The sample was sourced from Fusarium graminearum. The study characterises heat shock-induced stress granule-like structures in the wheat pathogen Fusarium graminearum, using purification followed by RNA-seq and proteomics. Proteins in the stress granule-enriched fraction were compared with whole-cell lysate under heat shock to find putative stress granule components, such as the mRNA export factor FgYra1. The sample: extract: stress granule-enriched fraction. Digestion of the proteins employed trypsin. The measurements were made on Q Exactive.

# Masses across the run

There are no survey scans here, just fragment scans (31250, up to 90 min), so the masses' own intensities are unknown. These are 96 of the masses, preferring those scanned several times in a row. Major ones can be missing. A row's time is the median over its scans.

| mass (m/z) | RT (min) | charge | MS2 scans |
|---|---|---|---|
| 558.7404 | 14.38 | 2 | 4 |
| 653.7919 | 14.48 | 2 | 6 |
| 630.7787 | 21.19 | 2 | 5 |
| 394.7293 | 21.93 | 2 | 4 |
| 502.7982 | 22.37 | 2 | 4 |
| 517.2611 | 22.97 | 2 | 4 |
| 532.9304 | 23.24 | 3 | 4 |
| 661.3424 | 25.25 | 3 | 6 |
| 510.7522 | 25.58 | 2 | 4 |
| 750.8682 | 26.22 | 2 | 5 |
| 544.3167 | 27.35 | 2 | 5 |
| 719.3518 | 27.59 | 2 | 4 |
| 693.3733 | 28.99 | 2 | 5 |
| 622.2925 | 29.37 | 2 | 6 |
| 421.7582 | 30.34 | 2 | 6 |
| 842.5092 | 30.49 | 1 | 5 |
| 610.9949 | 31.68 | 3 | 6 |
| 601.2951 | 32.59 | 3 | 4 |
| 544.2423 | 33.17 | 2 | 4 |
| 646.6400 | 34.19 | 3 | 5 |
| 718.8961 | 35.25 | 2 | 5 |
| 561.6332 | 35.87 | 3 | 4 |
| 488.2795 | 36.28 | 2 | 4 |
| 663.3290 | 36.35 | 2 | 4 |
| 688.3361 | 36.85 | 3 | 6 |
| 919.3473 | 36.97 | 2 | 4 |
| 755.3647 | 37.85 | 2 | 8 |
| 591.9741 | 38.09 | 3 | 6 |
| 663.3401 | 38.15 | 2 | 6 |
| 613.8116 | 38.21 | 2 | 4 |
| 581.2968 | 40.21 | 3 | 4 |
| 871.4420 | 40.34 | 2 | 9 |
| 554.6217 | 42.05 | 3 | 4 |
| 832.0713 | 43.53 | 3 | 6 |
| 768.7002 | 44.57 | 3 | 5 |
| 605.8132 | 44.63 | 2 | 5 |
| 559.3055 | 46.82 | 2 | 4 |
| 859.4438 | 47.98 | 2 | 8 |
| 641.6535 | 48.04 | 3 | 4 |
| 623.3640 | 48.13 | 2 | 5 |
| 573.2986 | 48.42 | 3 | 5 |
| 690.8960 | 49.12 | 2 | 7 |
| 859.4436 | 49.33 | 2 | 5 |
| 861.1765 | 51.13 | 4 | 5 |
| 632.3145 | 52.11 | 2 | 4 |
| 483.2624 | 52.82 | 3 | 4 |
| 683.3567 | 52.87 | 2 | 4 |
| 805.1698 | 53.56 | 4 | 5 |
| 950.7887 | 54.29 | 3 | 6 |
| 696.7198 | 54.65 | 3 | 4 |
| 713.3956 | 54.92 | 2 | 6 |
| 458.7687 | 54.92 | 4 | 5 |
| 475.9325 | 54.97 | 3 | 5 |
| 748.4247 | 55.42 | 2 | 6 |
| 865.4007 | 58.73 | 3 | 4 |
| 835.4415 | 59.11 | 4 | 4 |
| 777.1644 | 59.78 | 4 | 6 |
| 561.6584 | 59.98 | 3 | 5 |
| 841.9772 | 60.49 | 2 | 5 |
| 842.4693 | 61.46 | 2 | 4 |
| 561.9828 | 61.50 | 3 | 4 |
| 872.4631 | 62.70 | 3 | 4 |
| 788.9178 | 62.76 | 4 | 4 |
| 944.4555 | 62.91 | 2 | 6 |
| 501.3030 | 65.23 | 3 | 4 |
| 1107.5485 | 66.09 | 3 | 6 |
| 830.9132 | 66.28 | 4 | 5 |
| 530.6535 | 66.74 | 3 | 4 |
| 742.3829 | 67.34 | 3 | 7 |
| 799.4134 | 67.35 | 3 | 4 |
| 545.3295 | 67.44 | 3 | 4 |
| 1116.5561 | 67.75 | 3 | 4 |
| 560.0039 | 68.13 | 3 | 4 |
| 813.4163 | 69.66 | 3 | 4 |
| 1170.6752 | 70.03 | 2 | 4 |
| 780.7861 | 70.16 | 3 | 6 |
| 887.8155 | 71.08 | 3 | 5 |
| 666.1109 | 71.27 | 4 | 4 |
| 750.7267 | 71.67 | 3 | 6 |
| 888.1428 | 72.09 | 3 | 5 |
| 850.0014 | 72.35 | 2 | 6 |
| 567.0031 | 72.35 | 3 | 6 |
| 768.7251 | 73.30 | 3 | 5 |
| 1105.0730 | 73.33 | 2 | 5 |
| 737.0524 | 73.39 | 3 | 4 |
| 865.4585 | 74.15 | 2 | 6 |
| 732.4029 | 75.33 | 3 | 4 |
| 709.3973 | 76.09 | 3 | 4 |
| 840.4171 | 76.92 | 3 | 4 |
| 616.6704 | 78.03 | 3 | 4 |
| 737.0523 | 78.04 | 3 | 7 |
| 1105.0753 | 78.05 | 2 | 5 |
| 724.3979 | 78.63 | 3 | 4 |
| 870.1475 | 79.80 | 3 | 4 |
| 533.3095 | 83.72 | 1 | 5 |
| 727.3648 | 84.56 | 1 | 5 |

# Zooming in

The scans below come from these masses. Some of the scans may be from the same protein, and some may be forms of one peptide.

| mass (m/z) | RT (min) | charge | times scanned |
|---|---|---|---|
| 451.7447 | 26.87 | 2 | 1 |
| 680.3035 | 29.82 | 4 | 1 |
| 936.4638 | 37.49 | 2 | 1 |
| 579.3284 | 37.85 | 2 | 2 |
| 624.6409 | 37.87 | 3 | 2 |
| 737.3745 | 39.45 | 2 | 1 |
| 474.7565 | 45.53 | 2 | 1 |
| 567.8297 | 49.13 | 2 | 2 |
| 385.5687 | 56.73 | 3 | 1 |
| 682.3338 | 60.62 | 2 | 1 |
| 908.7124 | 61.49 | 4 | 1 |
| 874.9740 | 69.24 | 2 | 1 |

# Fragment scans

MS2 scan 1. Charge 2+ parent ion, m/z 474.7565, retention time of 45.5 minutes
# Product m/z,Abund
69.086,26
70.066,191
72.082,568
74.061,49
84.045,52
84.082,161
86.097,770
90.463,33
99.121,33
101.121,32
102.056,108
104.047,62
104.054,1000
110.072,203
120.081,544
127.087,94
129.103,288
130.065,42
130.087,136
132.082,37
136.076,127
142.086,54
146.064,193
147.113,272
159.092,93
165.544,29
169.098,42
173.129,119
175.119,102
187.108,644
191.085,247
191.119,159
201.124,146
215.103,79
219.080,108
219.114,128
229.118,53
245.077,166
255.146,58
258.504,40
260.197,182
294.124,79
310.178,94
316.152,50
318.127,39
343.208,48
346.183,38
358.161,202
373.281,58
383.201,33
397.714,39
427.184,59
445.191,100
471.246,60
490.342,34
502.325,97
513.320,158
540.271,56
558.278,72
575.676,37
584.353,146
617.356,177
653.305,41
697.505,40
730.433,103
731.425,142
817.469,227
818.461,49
Matched peaks: [(84.045, "Imm-E-H2O"), (84.082, "Imm-K-NH3"), (86.097, "Imm-L/I"), (102.056, "Imm-E"), (104.054, "Imm-M"), (129.103, "y1-H2O"), (130.087, "y1-NH3"), (147.113, "y1"), (191.085, "a2"), (219.080, "b2"), (260.197, "y2"), (316.152, "int. SID"), (358.161, "int. IDE"), (373.281, "y3"), (445.191, "int. SIDE"), (471.246, "int. IDEI"), (502.325, "y4"), (617.356, "y5"), (730.433, "y6"), (817.469, "y7")]
Top candidate: MSIDEIIK (high)
Protein: Negative acting factor (FUG_LOCUS431747, A0A4V6JA31, Gibberella zeae)

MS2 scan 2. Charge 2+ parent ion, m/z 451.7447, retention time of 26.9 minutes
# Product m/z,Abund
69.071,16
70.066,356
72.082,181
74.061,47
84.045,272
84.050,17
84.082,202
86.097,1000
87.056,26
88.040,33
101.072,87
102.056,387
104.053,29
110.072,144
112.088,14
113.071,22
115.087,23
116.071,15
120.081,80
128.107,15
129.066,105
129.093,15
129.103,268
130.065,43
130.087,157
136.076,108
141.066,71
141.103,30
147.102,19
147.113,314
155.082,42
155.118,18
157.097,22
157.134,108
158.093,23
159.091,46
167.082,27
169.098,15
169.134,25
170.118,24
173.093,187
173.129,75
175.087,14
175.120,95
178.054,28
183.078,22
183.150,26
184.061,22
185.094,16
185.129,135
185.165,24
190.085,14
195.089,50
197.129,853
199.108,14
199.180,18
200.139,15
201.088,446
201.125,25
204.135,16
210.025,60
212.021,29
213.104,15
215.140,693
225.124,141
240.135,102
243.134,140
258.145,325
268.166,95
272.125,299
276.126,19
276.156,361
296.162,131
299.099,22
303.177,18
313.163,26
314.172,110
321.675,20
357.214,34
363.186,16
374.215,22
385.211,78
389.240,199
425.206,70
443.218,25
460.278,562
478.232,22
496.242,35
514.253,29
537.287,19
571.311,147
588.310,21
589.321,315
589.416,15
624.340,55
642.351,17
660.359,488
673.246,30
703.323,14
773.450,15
Matched peaks: [(84.045, "Imm-E-H2O"), (84.082, "Imm-K-NH3"), (86.097, "Imm-L/I"), (102.056, "a1"), (129.103, "y1-H2O"), (130.087, "y1-NH3"), (147.113, "y1"), (157.134, "int. LA-CO"), (173.093, "int. AE-CO"), (183.078, "int. AE-H2O"), (185.129, "int. LA"), (201.088, "int. AE"), (215.140, "a2"), (225.124, "b2-H2O"), (243.134, "b2"), (258.145, "y2-H2O"), (272.125, "int. AEA"), (276.156, "y2"), (296.162, "b3-H2O"), (314.172, "b3"), (321.675, "y6-H2O 2+"), (385.211, "int. LAEA"), (389.240, "y3"), (425.206, "b4-H2O"), (443.218, "b4"), (460.278, "y4"), (496.242, "b5-H2O"), (514.253, "b5"), (571.311, "y5-H2O"), (589.321, "y5"), (642.351, "y6-H2O"), (660.359, "y6"), (773.450, "y7")]
Top candidate: ELAEALEK (high)
Protein: Tubulin gamma chain (FUG_LOCUS179017, A0A4E9D8T0, Gibberella zeae)

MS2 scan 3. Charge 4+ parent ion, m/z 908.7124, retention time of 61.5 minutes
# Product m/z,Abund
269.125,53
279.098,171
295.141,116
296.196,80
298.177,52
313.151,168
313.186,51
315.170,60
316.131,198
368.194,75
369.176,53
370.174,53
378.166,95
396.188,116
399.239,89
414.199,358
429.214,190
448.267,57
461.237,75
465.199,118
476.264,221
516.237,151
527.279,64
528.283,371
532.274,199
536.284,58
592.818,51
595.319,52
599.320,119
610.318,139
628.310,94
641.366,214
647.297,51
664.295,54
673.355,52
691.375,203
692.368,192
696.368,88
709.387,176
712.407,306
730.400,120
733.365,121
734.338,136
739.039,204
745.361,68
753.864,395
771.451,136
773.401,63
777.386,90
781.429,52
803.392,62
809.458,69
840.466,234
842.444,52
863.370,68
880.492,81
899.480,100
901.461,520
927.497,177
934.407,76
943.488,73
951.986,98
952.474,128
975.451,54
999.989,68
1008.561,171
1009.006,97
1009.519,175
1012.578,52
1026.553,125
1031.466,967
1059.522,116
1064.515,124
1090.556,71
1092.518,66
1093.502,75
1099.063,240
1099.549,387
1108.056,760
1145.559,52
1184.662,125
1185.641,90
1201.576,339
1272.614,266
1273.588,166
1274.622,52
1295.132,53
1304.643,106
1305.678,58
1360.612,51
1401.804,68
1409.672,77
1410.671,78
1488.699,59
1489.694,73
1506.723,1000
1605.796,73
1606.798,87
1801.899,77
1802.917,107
Matched peaks: [(279.098, "int. YD"), (295.141, "int. PTN-H2O"), (296.196, "int. PVV"), (298.177, "int. TPV"), (313.151, "int. PTN"), (313.186, "int. LAQ"), (315.170, "int. QSV"), (316.131, "int. WE"), (378.166, "int. VYD"), (399.239, "b3"), (414.199, "int. PTNT"), (429.214, "int. WEL"), (461.237, "y4"), (465.199, "int. SVYD"), (476.264, "int. PHAGL"), (516.237, "y10 2+"), (528.283, "b4"), (532.274, "y5"), (610.318, "int. PTNTPV"), (641.366, "b5"), (647.297, "y6"), (712.407, "b6"), (734.338, "y7"), (739.039, "y22 3+"), (745.361, "y15-NH3 2+"), (753.864, "y15 2+"), (803.392, "y16 2+"), (840.466, "b7"), (863.370, "y8"), (901.461, "y18 2+"), (927.497, "b8"), (934.407, "y9"), (951.986, "y19 2+"), (999.989, "y20-H2O 2+"), (1008.561, "b9-H2O"), (1009.006, "y20 2+"), (1009.519, "b9-NH3"), (1026.553, "b9"), (1031.466, "y10"), (1059.522, "y21 2+"), (1099.063, "y22-H2O 2+"), (1099.549, "y22-NH3 2+"), (1108.056, "y22 2+"), (1201.576, "y12"), (1272.614, "y13"), (1295.132, "y25-NH3 2+"), (1304.643, "b11"), (1409.672, "y14"), (1410.671, "y14 isotope"), (1488.699, "y15-H2O"), (1489.694, "y15-NH3"), (1506.723, "y15"), (1605.796, "y16"), (1606.798, "y16 isotope"), (1801.899, "y18"), (1802.917, "y18 isotope")]
Top candidate: LVWELAQSVYDIPTNTPVVPHAGLPAESDANEAK (high)
Protein: Negative acting factor (FUG_LOCUS431747, A0A4V6JA31, Gibberella zeae)

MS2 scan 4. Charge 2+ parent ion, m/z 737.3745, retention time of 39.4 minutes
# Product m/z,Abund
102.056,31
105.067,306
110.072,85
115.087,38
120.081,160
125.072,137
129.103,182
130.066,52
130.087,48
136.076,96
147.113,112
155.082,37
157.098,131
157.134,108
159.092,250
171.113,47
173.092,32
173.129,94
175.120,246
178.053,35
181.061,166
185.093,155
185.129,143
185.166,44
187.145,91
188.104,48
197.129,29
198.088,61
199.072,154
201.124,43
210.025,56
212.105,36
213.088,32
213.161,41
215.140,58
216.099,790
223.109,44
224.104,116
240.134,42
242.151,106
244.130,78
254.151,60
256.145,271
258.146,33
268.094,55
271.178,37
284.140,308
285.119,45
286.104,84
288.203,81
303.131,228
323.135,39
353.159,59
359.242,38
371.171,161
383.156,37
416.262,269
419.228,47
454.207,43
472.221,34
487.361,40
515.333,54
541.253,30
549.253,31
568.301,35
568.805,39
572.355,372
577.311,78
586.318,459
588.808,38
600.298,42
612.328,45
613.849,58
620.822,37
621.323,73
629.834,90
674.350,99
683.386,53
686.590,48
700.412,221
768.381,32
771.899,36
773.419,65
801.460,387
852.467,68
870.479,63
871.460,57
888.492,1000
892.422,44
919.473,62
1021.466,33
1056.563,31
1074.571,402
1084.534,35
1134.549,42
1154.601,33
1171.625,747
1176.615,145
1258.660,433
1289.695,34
Matched peaks: [(129.103, "int. GV-CO"), (157.098, "int. GV"), (157.134, "int. AL-CO"), (159.092, "Imm-W"), (175.120, "y1"), (185.093, "int. SP"), (185.129, "int. AL"), (188.104, "a2"), (198.088, "b2-H2O"), (199.072, "b2-NH3"), (216.099, "b2"), (242.151, "int. GAL"), (256.145, "int. PW-CO"), (271.178, "y2-NH3"), (284.140, "int. PW"), (285.119, "b3-H2O"), (286.104, "b3-NH3"), (288.203, "y2"), (303.131, "b3"), (359.242, "y3"), (371.171, "int. SPW"), (383.156, "b4-NH3"), (416.262, "y4"), (472.221, "int. PWST"), (515.333, "y5"), (572.355, "y6"), (577.311, "y11-H2O 2+"), (586.318, "y11 2+"), (620.822, "y12-H2O 2+"), (621.323, "y12-NH3 2+"), (629.834, "y12 2+"), (683.386, "y7-NH3"), (700.412, "y7"), (801.460, "y8"), (870.479, "y9-H2O"), (871.460, "y9-NH3"), (888.492, "y9"), (1056.563, "y10-H2O"), (1074.571, "y10"), (1154.601, "y11-NH3"), (1171.625, "y11"), (1258.660, "y12")]
Top candidate: SQSPWSTQGVGALR (high)
Protein: Tubulin gamma chain (FUG_LOCUS179017, A0A4E9D8T0, Gibberella zeae)

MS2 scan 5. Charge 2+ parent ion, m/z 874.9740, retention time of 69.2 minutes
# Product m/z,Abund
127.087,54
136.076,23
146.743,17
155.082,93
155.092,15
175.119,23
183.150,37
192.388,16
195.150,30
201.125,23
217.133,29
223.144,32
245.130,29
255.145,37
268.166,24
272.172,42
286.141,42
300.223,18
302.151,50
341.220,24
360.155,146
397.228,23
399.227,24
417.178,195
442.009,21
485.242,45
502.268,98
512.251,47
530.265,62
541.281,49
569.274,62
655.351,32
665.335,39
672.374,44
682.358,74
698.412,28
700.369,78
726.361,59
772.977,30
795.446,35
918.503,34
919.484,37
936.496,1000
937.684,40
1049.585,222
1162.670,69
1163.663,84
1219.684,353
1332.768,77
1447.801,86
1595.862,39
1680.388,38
Matched peaks: [(127.087, "a2"), (136.076, "Imm-Y"), (155.082, "b2"), (175.119, "y1"), (217.133, "int. PF-CO"), (245.130, "int. PF"), (255.145, "y2-NH3"), (268.166, "int. PIG"), (272.172, "y2"), (286.141, "int. DLG"), (302.151, "b3"), (360.155, "int. PFD"), (399.227, "int. DLGL"), (417.178, "b4"), (502.268, "a5"), (512.251, "b5-H2O"), (530.265, "b5"), (569.274, "b6-H2O"), (665.335, "int. PIGAYY"), (672.374, "a7"), (682.358, "b7-H2O"), (700.369, "b7"), (726.361, "y6"), (795.446, "b8-H2O"), (936.496, "y8"), (1049.585, "y9"), (1162.670, "y10"), (1219.684, "y11"), (1332.768, "y12"), (1447.801, "y13")]
Top candidate: GPFDLGLIPIGAYYPR (high)
Protein: Metallo-beta-lactamase domain-containing protein (MDCFG202_LOCUS97629, A0A9N8RAX9, Gibberella zeae)

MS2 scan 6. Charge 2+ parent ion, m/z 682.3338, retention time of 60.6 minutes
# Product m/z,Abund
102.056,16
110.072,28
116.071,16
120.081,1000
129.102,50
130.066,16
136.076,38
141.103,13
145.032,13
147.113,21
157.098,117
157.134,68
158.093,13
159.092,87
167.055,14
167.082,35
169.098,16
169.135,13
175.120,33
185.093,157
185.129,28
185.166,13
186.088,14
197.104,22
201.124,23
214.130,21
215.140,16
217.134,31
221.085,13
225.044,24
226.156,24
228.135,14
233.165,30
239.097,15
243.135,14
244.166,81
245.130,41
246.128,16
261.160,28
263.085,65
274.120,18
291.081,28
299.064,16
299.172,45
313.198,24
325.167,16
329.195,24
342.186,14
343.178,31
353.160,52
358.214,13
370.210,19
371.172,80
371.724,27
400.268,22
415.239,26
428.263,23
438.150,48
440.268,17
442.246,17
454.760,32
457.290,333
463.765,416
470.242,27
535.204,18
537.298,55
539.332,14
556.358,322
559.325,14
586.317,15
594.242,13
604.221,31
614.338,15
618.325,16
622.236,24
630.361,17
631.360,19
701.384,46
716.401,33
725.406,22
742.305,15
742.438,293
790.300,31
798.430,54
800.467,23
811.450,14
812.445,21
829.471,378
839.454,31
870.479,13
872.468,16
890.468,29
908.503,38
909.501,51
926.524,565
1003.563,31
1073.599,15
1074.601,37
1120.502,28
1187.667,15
Matched peaks: no ion series assigned
Top candidate: no peptide assigned

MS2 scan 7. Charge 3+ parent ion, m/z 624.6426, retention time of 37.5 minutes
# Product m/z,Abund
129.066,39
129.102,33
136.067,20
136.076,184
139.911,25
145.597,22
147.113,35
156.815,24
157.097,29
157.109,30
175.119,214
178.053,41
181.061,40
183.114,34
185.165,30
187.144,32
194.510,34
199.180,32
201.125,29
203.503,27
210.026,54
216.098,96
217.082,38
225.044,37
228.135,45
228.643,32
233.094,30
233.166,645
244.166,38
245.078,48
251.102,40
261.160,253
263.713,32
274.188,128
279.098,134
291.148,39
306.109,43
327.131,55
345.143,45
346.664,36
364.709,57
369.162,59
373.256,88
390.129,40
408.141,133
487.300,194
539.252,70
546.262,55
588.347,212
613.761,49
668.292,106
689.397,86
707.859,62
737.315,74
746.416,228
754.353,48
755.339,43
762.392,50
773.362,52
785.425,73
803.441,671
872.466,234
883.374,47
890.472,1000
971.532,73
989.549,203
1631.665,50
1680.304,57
Matched peaks: [(136.076, "Imm-Y"), (157.109, "y1-H2O"), (175.119, "y1"), (216.098, "int. SQ"), (217.082, "int. ES"), (228.135, "int. QV"), (233.166, "a2"), (245.078, "int. DE"), (251.102, "int. YD-CO"), (261.160, "b2"), (274.188, "y2"), (279.098, "int. YD"), (327.131, "int. ESQ-H2O"), (345.143, "int. ESQ"), (364.709, "y7-H2O 2+"), (373.256, "y3"), (390.129, "int. YDE-H2O"), (408.141, "int. YDE"), (487.300, "y4"), (539.252, "b4"), (588.347, "y5"), (668.292, "b5"), (689.397, "y6"), (737.315, "b6-H2O"), (746.416, "y7"), (785.425, "y8-H2O"), (803.441, "y8"), (872.466, "y9-H2O"), (883.374, "b7"), (890.472, "y9"), (971.532, "y10-H2O"), (989.549, "y10")]
Top candidate: FIYDESQVSGGTTNVVR (high)
Protein: Negative acting factor (FUG_LOCUS431747, A0A4V6JA31, Gibberella zeae)

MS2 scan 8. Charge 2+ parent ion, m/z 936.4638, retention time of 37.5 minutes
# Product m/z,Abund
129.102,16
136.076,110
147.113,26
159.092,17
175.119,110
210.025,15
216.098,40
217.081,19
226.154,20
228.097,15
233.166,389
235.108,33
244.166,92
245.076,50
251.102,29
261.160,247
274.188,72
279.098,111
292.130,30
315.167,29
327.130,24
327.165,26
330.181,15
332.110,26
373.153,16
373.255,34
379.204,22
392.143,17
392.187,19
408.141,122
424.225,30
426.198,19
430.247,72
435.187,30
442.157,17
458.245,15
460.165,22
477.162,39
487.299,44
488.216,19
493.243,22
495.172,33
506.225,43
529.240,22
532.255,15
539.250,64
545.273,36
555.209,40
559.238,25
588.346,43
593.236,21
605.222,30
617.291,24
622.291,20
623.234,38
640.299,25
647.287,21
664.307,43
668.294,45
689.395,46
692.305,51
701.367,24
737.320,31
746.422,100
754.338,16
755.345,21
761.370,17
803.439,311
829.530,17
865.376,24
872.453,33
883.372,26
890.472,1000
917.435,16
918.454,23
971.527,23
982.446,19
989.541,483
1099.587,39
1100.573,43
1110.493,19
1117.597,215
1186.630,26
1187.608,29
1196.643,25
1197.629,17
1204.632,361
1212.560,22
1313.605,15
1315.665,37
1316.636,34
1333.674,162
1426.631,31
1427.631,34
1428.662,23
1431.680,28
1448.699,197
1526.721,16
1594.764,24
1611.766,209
Same neutral mass as scan 7, in a different charge state and at about the same time. Shared peaks include that scan's y3, y4, y5, y6, y7, y8, y9 and y10.
Matched peaks: [(136.076, "Imm-Y"), (175.119, "y1"), (216.098, "int. SQ"), (217.081, "int. ES"), (233.166, "a2"), (245.076, "int. DE"), (251.102, "int. YD-CO"), (261.160, "b2"), (274.188, "y2"), (279.098, "int. YD"), (315.167, "int. SQV"), (332.110, "int. DES"), (373.255, "y3"), (408.141, "int. YDE"), (424.225, "b3"), (460.165, "int. DESQ"), (487.299, "y4"), (495.172, "int. YDES"), (539.250, "b4"), (588.346, "y5"), (640.299, "a5"), (668.294, "b5"), (689.395, "y6"), (737.320, "b6-H2O"), (746.422, "y7"), (803.439, "y8"), (865.376, "b7-H2O"), (872.453, "y9-H2O"), (890.472, "y9"), (971.527, "y10-H2O"), (982.446, "b8"), (989.541, "y10"), (1099.587, "y11-H2O"), (1100.573, "y11-NH3"), (1117.597, "y11"), (1186.630, "y12-H2O"), (1187.608, "y12-NH3"), (1204.632, "y12"), (1315.665, "y13-H2O"), (1316.636, "y13-NH3"), (1333.674, "y13"), (1431.680, "y14-NH3"), (1448.699, "y14"), (1611.766, "y15")]
Top candidate: FIYDESQVSGGTTNVVR (high)
Protein: Negative acting factor (FUG_LOCUS431747, A0A4V6JA31, Gibberella zeae)

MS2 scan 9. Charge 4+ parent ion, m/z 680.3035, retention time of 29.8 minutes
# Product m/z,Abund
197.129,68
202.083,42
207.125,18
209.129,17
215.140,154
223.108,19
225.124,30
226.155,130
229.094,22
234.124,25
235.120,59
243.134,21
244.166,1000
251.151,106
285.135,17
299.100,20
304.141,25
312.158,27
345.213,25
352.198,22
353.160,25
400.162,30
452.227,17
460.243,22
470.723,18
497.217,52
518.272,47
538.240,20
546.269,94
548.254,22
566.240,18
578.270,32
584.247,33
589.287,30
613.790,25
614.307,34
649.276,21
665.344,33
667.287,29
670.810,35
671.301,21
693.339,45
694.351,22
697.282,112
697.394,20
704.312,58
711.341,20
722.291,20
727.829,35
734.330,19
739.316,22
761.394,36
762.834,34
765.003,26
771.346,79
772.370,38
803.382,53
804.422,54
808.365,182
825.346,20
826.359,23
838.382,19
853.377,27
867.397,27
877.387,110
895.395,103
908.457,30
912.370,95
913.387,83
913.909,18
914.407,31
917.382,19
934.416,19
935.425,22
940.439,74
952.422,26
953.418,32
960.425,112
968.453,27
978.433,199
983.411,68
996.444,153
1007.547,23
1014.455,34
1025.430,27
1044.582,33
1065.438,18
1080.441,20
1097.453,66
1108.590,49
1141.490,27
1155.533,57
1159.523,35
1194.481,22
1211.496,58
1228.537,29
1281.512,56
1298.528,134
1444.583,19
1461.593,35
Matched peaks: [(202.083, "int. SN"), (207.125, "int. PH-CO"), (215.140, "a2"), (225.124, "b2-H2O"), (226.155, "y2-H2O"), (229.094, "int. NN"), (235.120, "int. PH"), (243.134, "b2"), (244.166, "y2"), (285.135, "int. HF"), (312.158, "b3-H2O"), (353.160, "int. SQH"), (400.162, "int. HFD"), (452.227, "int. SQHV"), (460.243, "y4"), (470.723, "y8 2+"), (497.217, "int. PHFD"), (546.269, "b5-H2O"), (578.270, "y10 2+"), (584.247, "int. PHFDS"), (589.287, "y5"), (613.790, "y11 2+"), (670.810, "y12 2+"), (693.339, "b6-H2O"), (704.312, "y6"), (711.341, "b6"), (727.829, "y13 2+"), (762.834, "y14-NH3 2+"), (771.346, "y14 2+"), (803.382, "y7"), (808.365, "b7-H2O"), (895.395, "b8-H2O"), (940.439, "y8"), (996.444, "b9-H2O"), (1014.455, "b9"), (1155.533, "y10")]
Top candidate: ELSPHFDSTYSNNASQHVDETDPK (high)
Protein: Negative acting factor (FUG_LOCUS431747, A0A4V6JA31, Gibberella zeae)

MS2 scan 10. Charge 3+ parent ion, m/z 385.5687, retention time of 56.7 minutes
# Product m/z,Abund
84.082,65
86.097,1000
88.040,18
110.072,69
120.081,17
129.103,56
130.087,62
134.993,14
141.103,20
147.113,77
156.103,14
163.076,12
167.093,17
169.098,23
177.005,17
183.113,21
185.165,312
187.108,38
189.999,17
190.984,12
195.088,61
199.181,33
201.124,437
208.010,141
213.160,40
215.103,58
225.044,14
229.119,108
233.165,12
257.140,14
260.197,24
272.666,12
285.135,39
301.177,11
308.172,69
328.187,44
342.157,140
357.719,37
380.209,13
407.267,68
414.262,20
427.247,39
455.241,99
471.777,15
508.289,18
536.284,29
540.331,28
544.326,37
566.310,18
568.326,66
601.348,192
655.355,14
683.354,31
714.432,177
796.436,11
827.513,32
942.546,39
Matched peaks: [(84.082, "Imm-K-NH3"), (86.097, "Imm-L/I"), (88.040, "Imm-D"), (110.072, "Imm-H"), (120.081, "Imm-F"), (129.103, "y1-H2O"), (130.087, "y1-NH3"), (147.113, "y1"), (167.093, "int. GH-CO"), (185.165, "a2"), (187.108, "int. VD-CO"), (195.088, "int. GH"), (201.124, "int. DL-CO"), (213.160, "b2"), (215.103, "int. VD"), (229.119, "int. DL"), (257.140, "int. HF-CO"), (260.197, "y2"), (272.666, "y4 2+"), (285.135, "int. HF"), (301.177, "y5 2+"), (308.172, "int. LGH"), (328.187, "b3"), (342.157, "int. GHF"), (357.719, "y6 2+"), (407.267, "y3"), (414.262, "y7 2+"), (455.241, "int. LGHF"), (471.777, "y8 2+"), (544.326, "y4"), (601.348, "y5"), (714.432, "y6"), (827.513, "y7"), (942.546, "y8")]
Top candidate: LVDLLGHFLK (high)
Protein: Negative acting factor (FUG_LOCUS431747, A0A4V6JA31, Gibberella zeae)

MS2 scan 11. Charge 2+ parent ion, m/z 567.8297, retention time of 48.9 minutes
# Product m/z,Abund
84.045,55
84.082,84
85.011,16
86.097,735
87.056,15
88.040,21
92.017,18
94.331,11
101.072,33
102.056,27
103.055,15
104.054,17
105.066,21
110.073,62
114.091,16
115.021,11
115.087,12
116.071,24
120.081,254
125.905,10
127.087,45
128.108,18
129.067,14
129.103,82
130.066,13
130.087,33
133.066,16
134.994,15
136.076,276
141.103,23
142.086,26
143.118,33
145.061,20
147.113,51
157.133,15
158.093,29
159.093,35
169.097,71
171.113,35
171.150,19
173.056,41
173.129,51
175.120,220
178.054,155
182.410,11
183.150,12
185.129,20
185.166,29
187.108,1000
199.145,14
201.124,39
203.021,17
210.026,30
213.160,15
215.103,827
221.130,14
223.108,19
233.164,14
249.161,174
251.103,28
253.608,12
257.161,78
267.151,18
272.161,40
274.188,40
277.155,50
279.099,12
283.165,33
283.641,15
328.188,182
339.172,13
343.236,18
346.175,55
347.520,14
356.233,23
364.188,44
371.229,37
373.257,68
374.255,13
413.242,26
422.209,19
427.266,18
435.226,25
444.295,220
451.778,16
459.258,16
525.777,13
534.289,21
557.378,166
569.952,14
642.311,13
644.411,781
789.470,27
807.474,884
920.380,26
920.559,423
Matched peaks: [(86.097, "Imm-L/I"), (88.040, "a1"), (136.076, "Imm-Y"), (143.118, "int. AV-CO"), (157.133, "int. IA-CO"), (158.093, "y1-NH3"), (171.113, "int. AV"), (171.150, "int. VV-CO"), (173.129, "int. SI-CO"), (175.120, "y1"), (185.129, "int. IA"), (185.166, "int. VL-CO"), (187.108, "a2"), (199.145, "int. VV"), (201.124, "int. SI"), (213.160, "int. VL"), (215.103, "b2"), (223.108, "int. YS-CO"), (249.161, "int. LY-CO"), (251.103, "int. YS"), (257.161, "y2-NH3"), (272.161, "int. SIA"), (274.188, "y2"), (277.155, "int. LY"), (328.188, "b3"), (346.175, "int. LYS-H2O"), (356.233, "y3-NH3"), (364.188, "int. LYS"), (371.229, "int. SIAV"), (373.257, "y3"), (427.266, "y4-NH3"), (435.226, "int. YSIA"), (444.295, "y4"), (451.778, "y8-H2O 2+"), (557.378, "y5"), (644.411, "y6"), (789.470, "y7-H2O"), (807.474, "y7"), (920.559, "y8")]
Top candidate: DVLYSIAVVR (high)
Protein: Negative acting factor (FUG_LOCUS431747, A0A4V6JA31, Gibberella zeae)

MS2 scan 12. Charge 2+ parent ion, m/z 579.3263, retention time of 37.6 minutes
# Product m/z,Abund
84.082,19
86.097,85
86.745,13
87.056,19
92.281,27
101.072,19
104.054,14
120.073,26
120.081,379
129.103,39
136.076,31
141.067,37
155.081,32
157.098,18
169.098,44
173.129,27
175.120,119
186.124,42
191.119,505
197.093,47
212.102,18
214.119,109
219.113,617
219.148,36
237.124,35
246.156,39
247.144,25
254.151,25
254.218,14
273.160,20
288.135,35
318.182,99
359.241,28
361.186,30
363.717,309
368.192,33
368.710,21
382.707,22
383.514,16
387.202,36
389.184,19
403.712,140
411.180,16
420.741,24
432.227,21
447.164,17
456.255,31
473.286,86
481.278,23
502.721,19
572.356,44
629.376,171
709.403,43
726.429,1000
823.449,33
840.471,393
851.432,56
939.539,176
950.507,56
Matched peaks: [(86.097, "Imm-L/I"), (87.056, "Imm-N"), (120.081, "Imm-F"), (129.103, "int. GV-CO"), (155.081, "int. PG"), (157.098, "int. GV"), (175.120, "y1"), (186.124, "int. VN-CO"), (191.119, "a2"), (212.102, "int. NP"), (214.119, "int. VN"), (219.113, "b2"), (219.148, "int. FV-CO"), (246.156, "y2"), (247.144, "int. FV"), (254.151, "int. PGV"), (318.182, "b3"), (359.241, "y3"), (361.186, "int. FVN"), (363.717, "y7 2+"), (368.192, "int. VNPG"), (420.741, "y8 2+"), (432.227, "b4"), (456.255, "y4-NH3"), (473.286, "y4"), (481.278, "int. PGVNI"), (572.356, "y5"), (629.376, "y6"), (709.403, "y7-NH3"), (726.429, "y7"), (823.449, "y8-NH3"), (840.471, "y8"), (939.539, "y9")]
Top candidate: AFVNPGVNIAR (high)
Protein: Negative acting factor (FUG_LOCUS431747, A0A4V6JA31, Gibberella zeae)

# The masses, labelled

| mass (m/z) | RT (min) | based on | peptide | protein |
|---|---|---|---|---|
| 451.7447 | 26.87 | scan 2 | ELAEALEK | Tubulin gamma chain (A0A4E9D8T0) |
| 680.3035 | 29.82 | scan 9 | ELSPHFDSTYSNNASQHVDETDPK | Negative acting factor (A0A4V6JA31) |
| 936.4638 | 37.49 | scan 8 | FIYDESQVSGGTTNVVR | Negative acting factor (A0A4V6JA31) |
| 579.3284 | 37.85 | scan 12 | AFVNPGVNIAR | Negative acting factor (A0A4V6JA31) |
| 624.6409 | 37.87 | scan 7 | FIYDESQVSGGTTNVVR | Negative acting factor (A0A4V6JA31) |
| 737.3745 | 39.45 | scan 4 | SQSPWSTQGVGALR | Tubulin gamma chain (A0A4E9D8T0) |
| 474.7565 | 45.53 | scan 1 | MSIDEIIK | Negative acting factor (A0A4V6JA31) |
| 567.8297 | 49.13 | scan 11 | DVLYSIAVVR | Negative acting factor (A0A4V6JA31) |
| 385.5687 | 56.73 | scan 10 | LVDLLGHFLK | Negative acting factor (A0A4V6JA31) |
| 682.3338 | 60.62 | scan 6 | not assigned | - |
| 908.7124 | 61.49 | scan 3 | LVWELAQSVYDIPTNTPVVPHAGLPAESDANEAK | Negative acting factor (A0A4V6JA31) |
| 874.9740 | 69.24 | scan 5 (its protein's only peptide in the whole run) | GPFDLGLIPIGAYYPR | Metallo-beta-lactamase domain-containing protein (A0A9N8RAX9) (rests on one peptide) |

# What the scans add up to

- Scans 1, 3, 7, 8, 9, 10, 11 and 12: 7 peptides of Negative acting factor (FUG_LOCUS431747, A0A4V6JA31, Gibberella zeae). These scans cover residues 1-8, 66-75, 98-131, 209-242, 251-267 and 276-286 of its 288 residues.
- Scans 2 and 4: 2 peptides of Tubulin gamma chain (FUG_LOCUS179017, A0A4E9D8T0, Gibberella zeae). These scans cover residues 1113-1126 and 1194-1201 of its 1753 residues.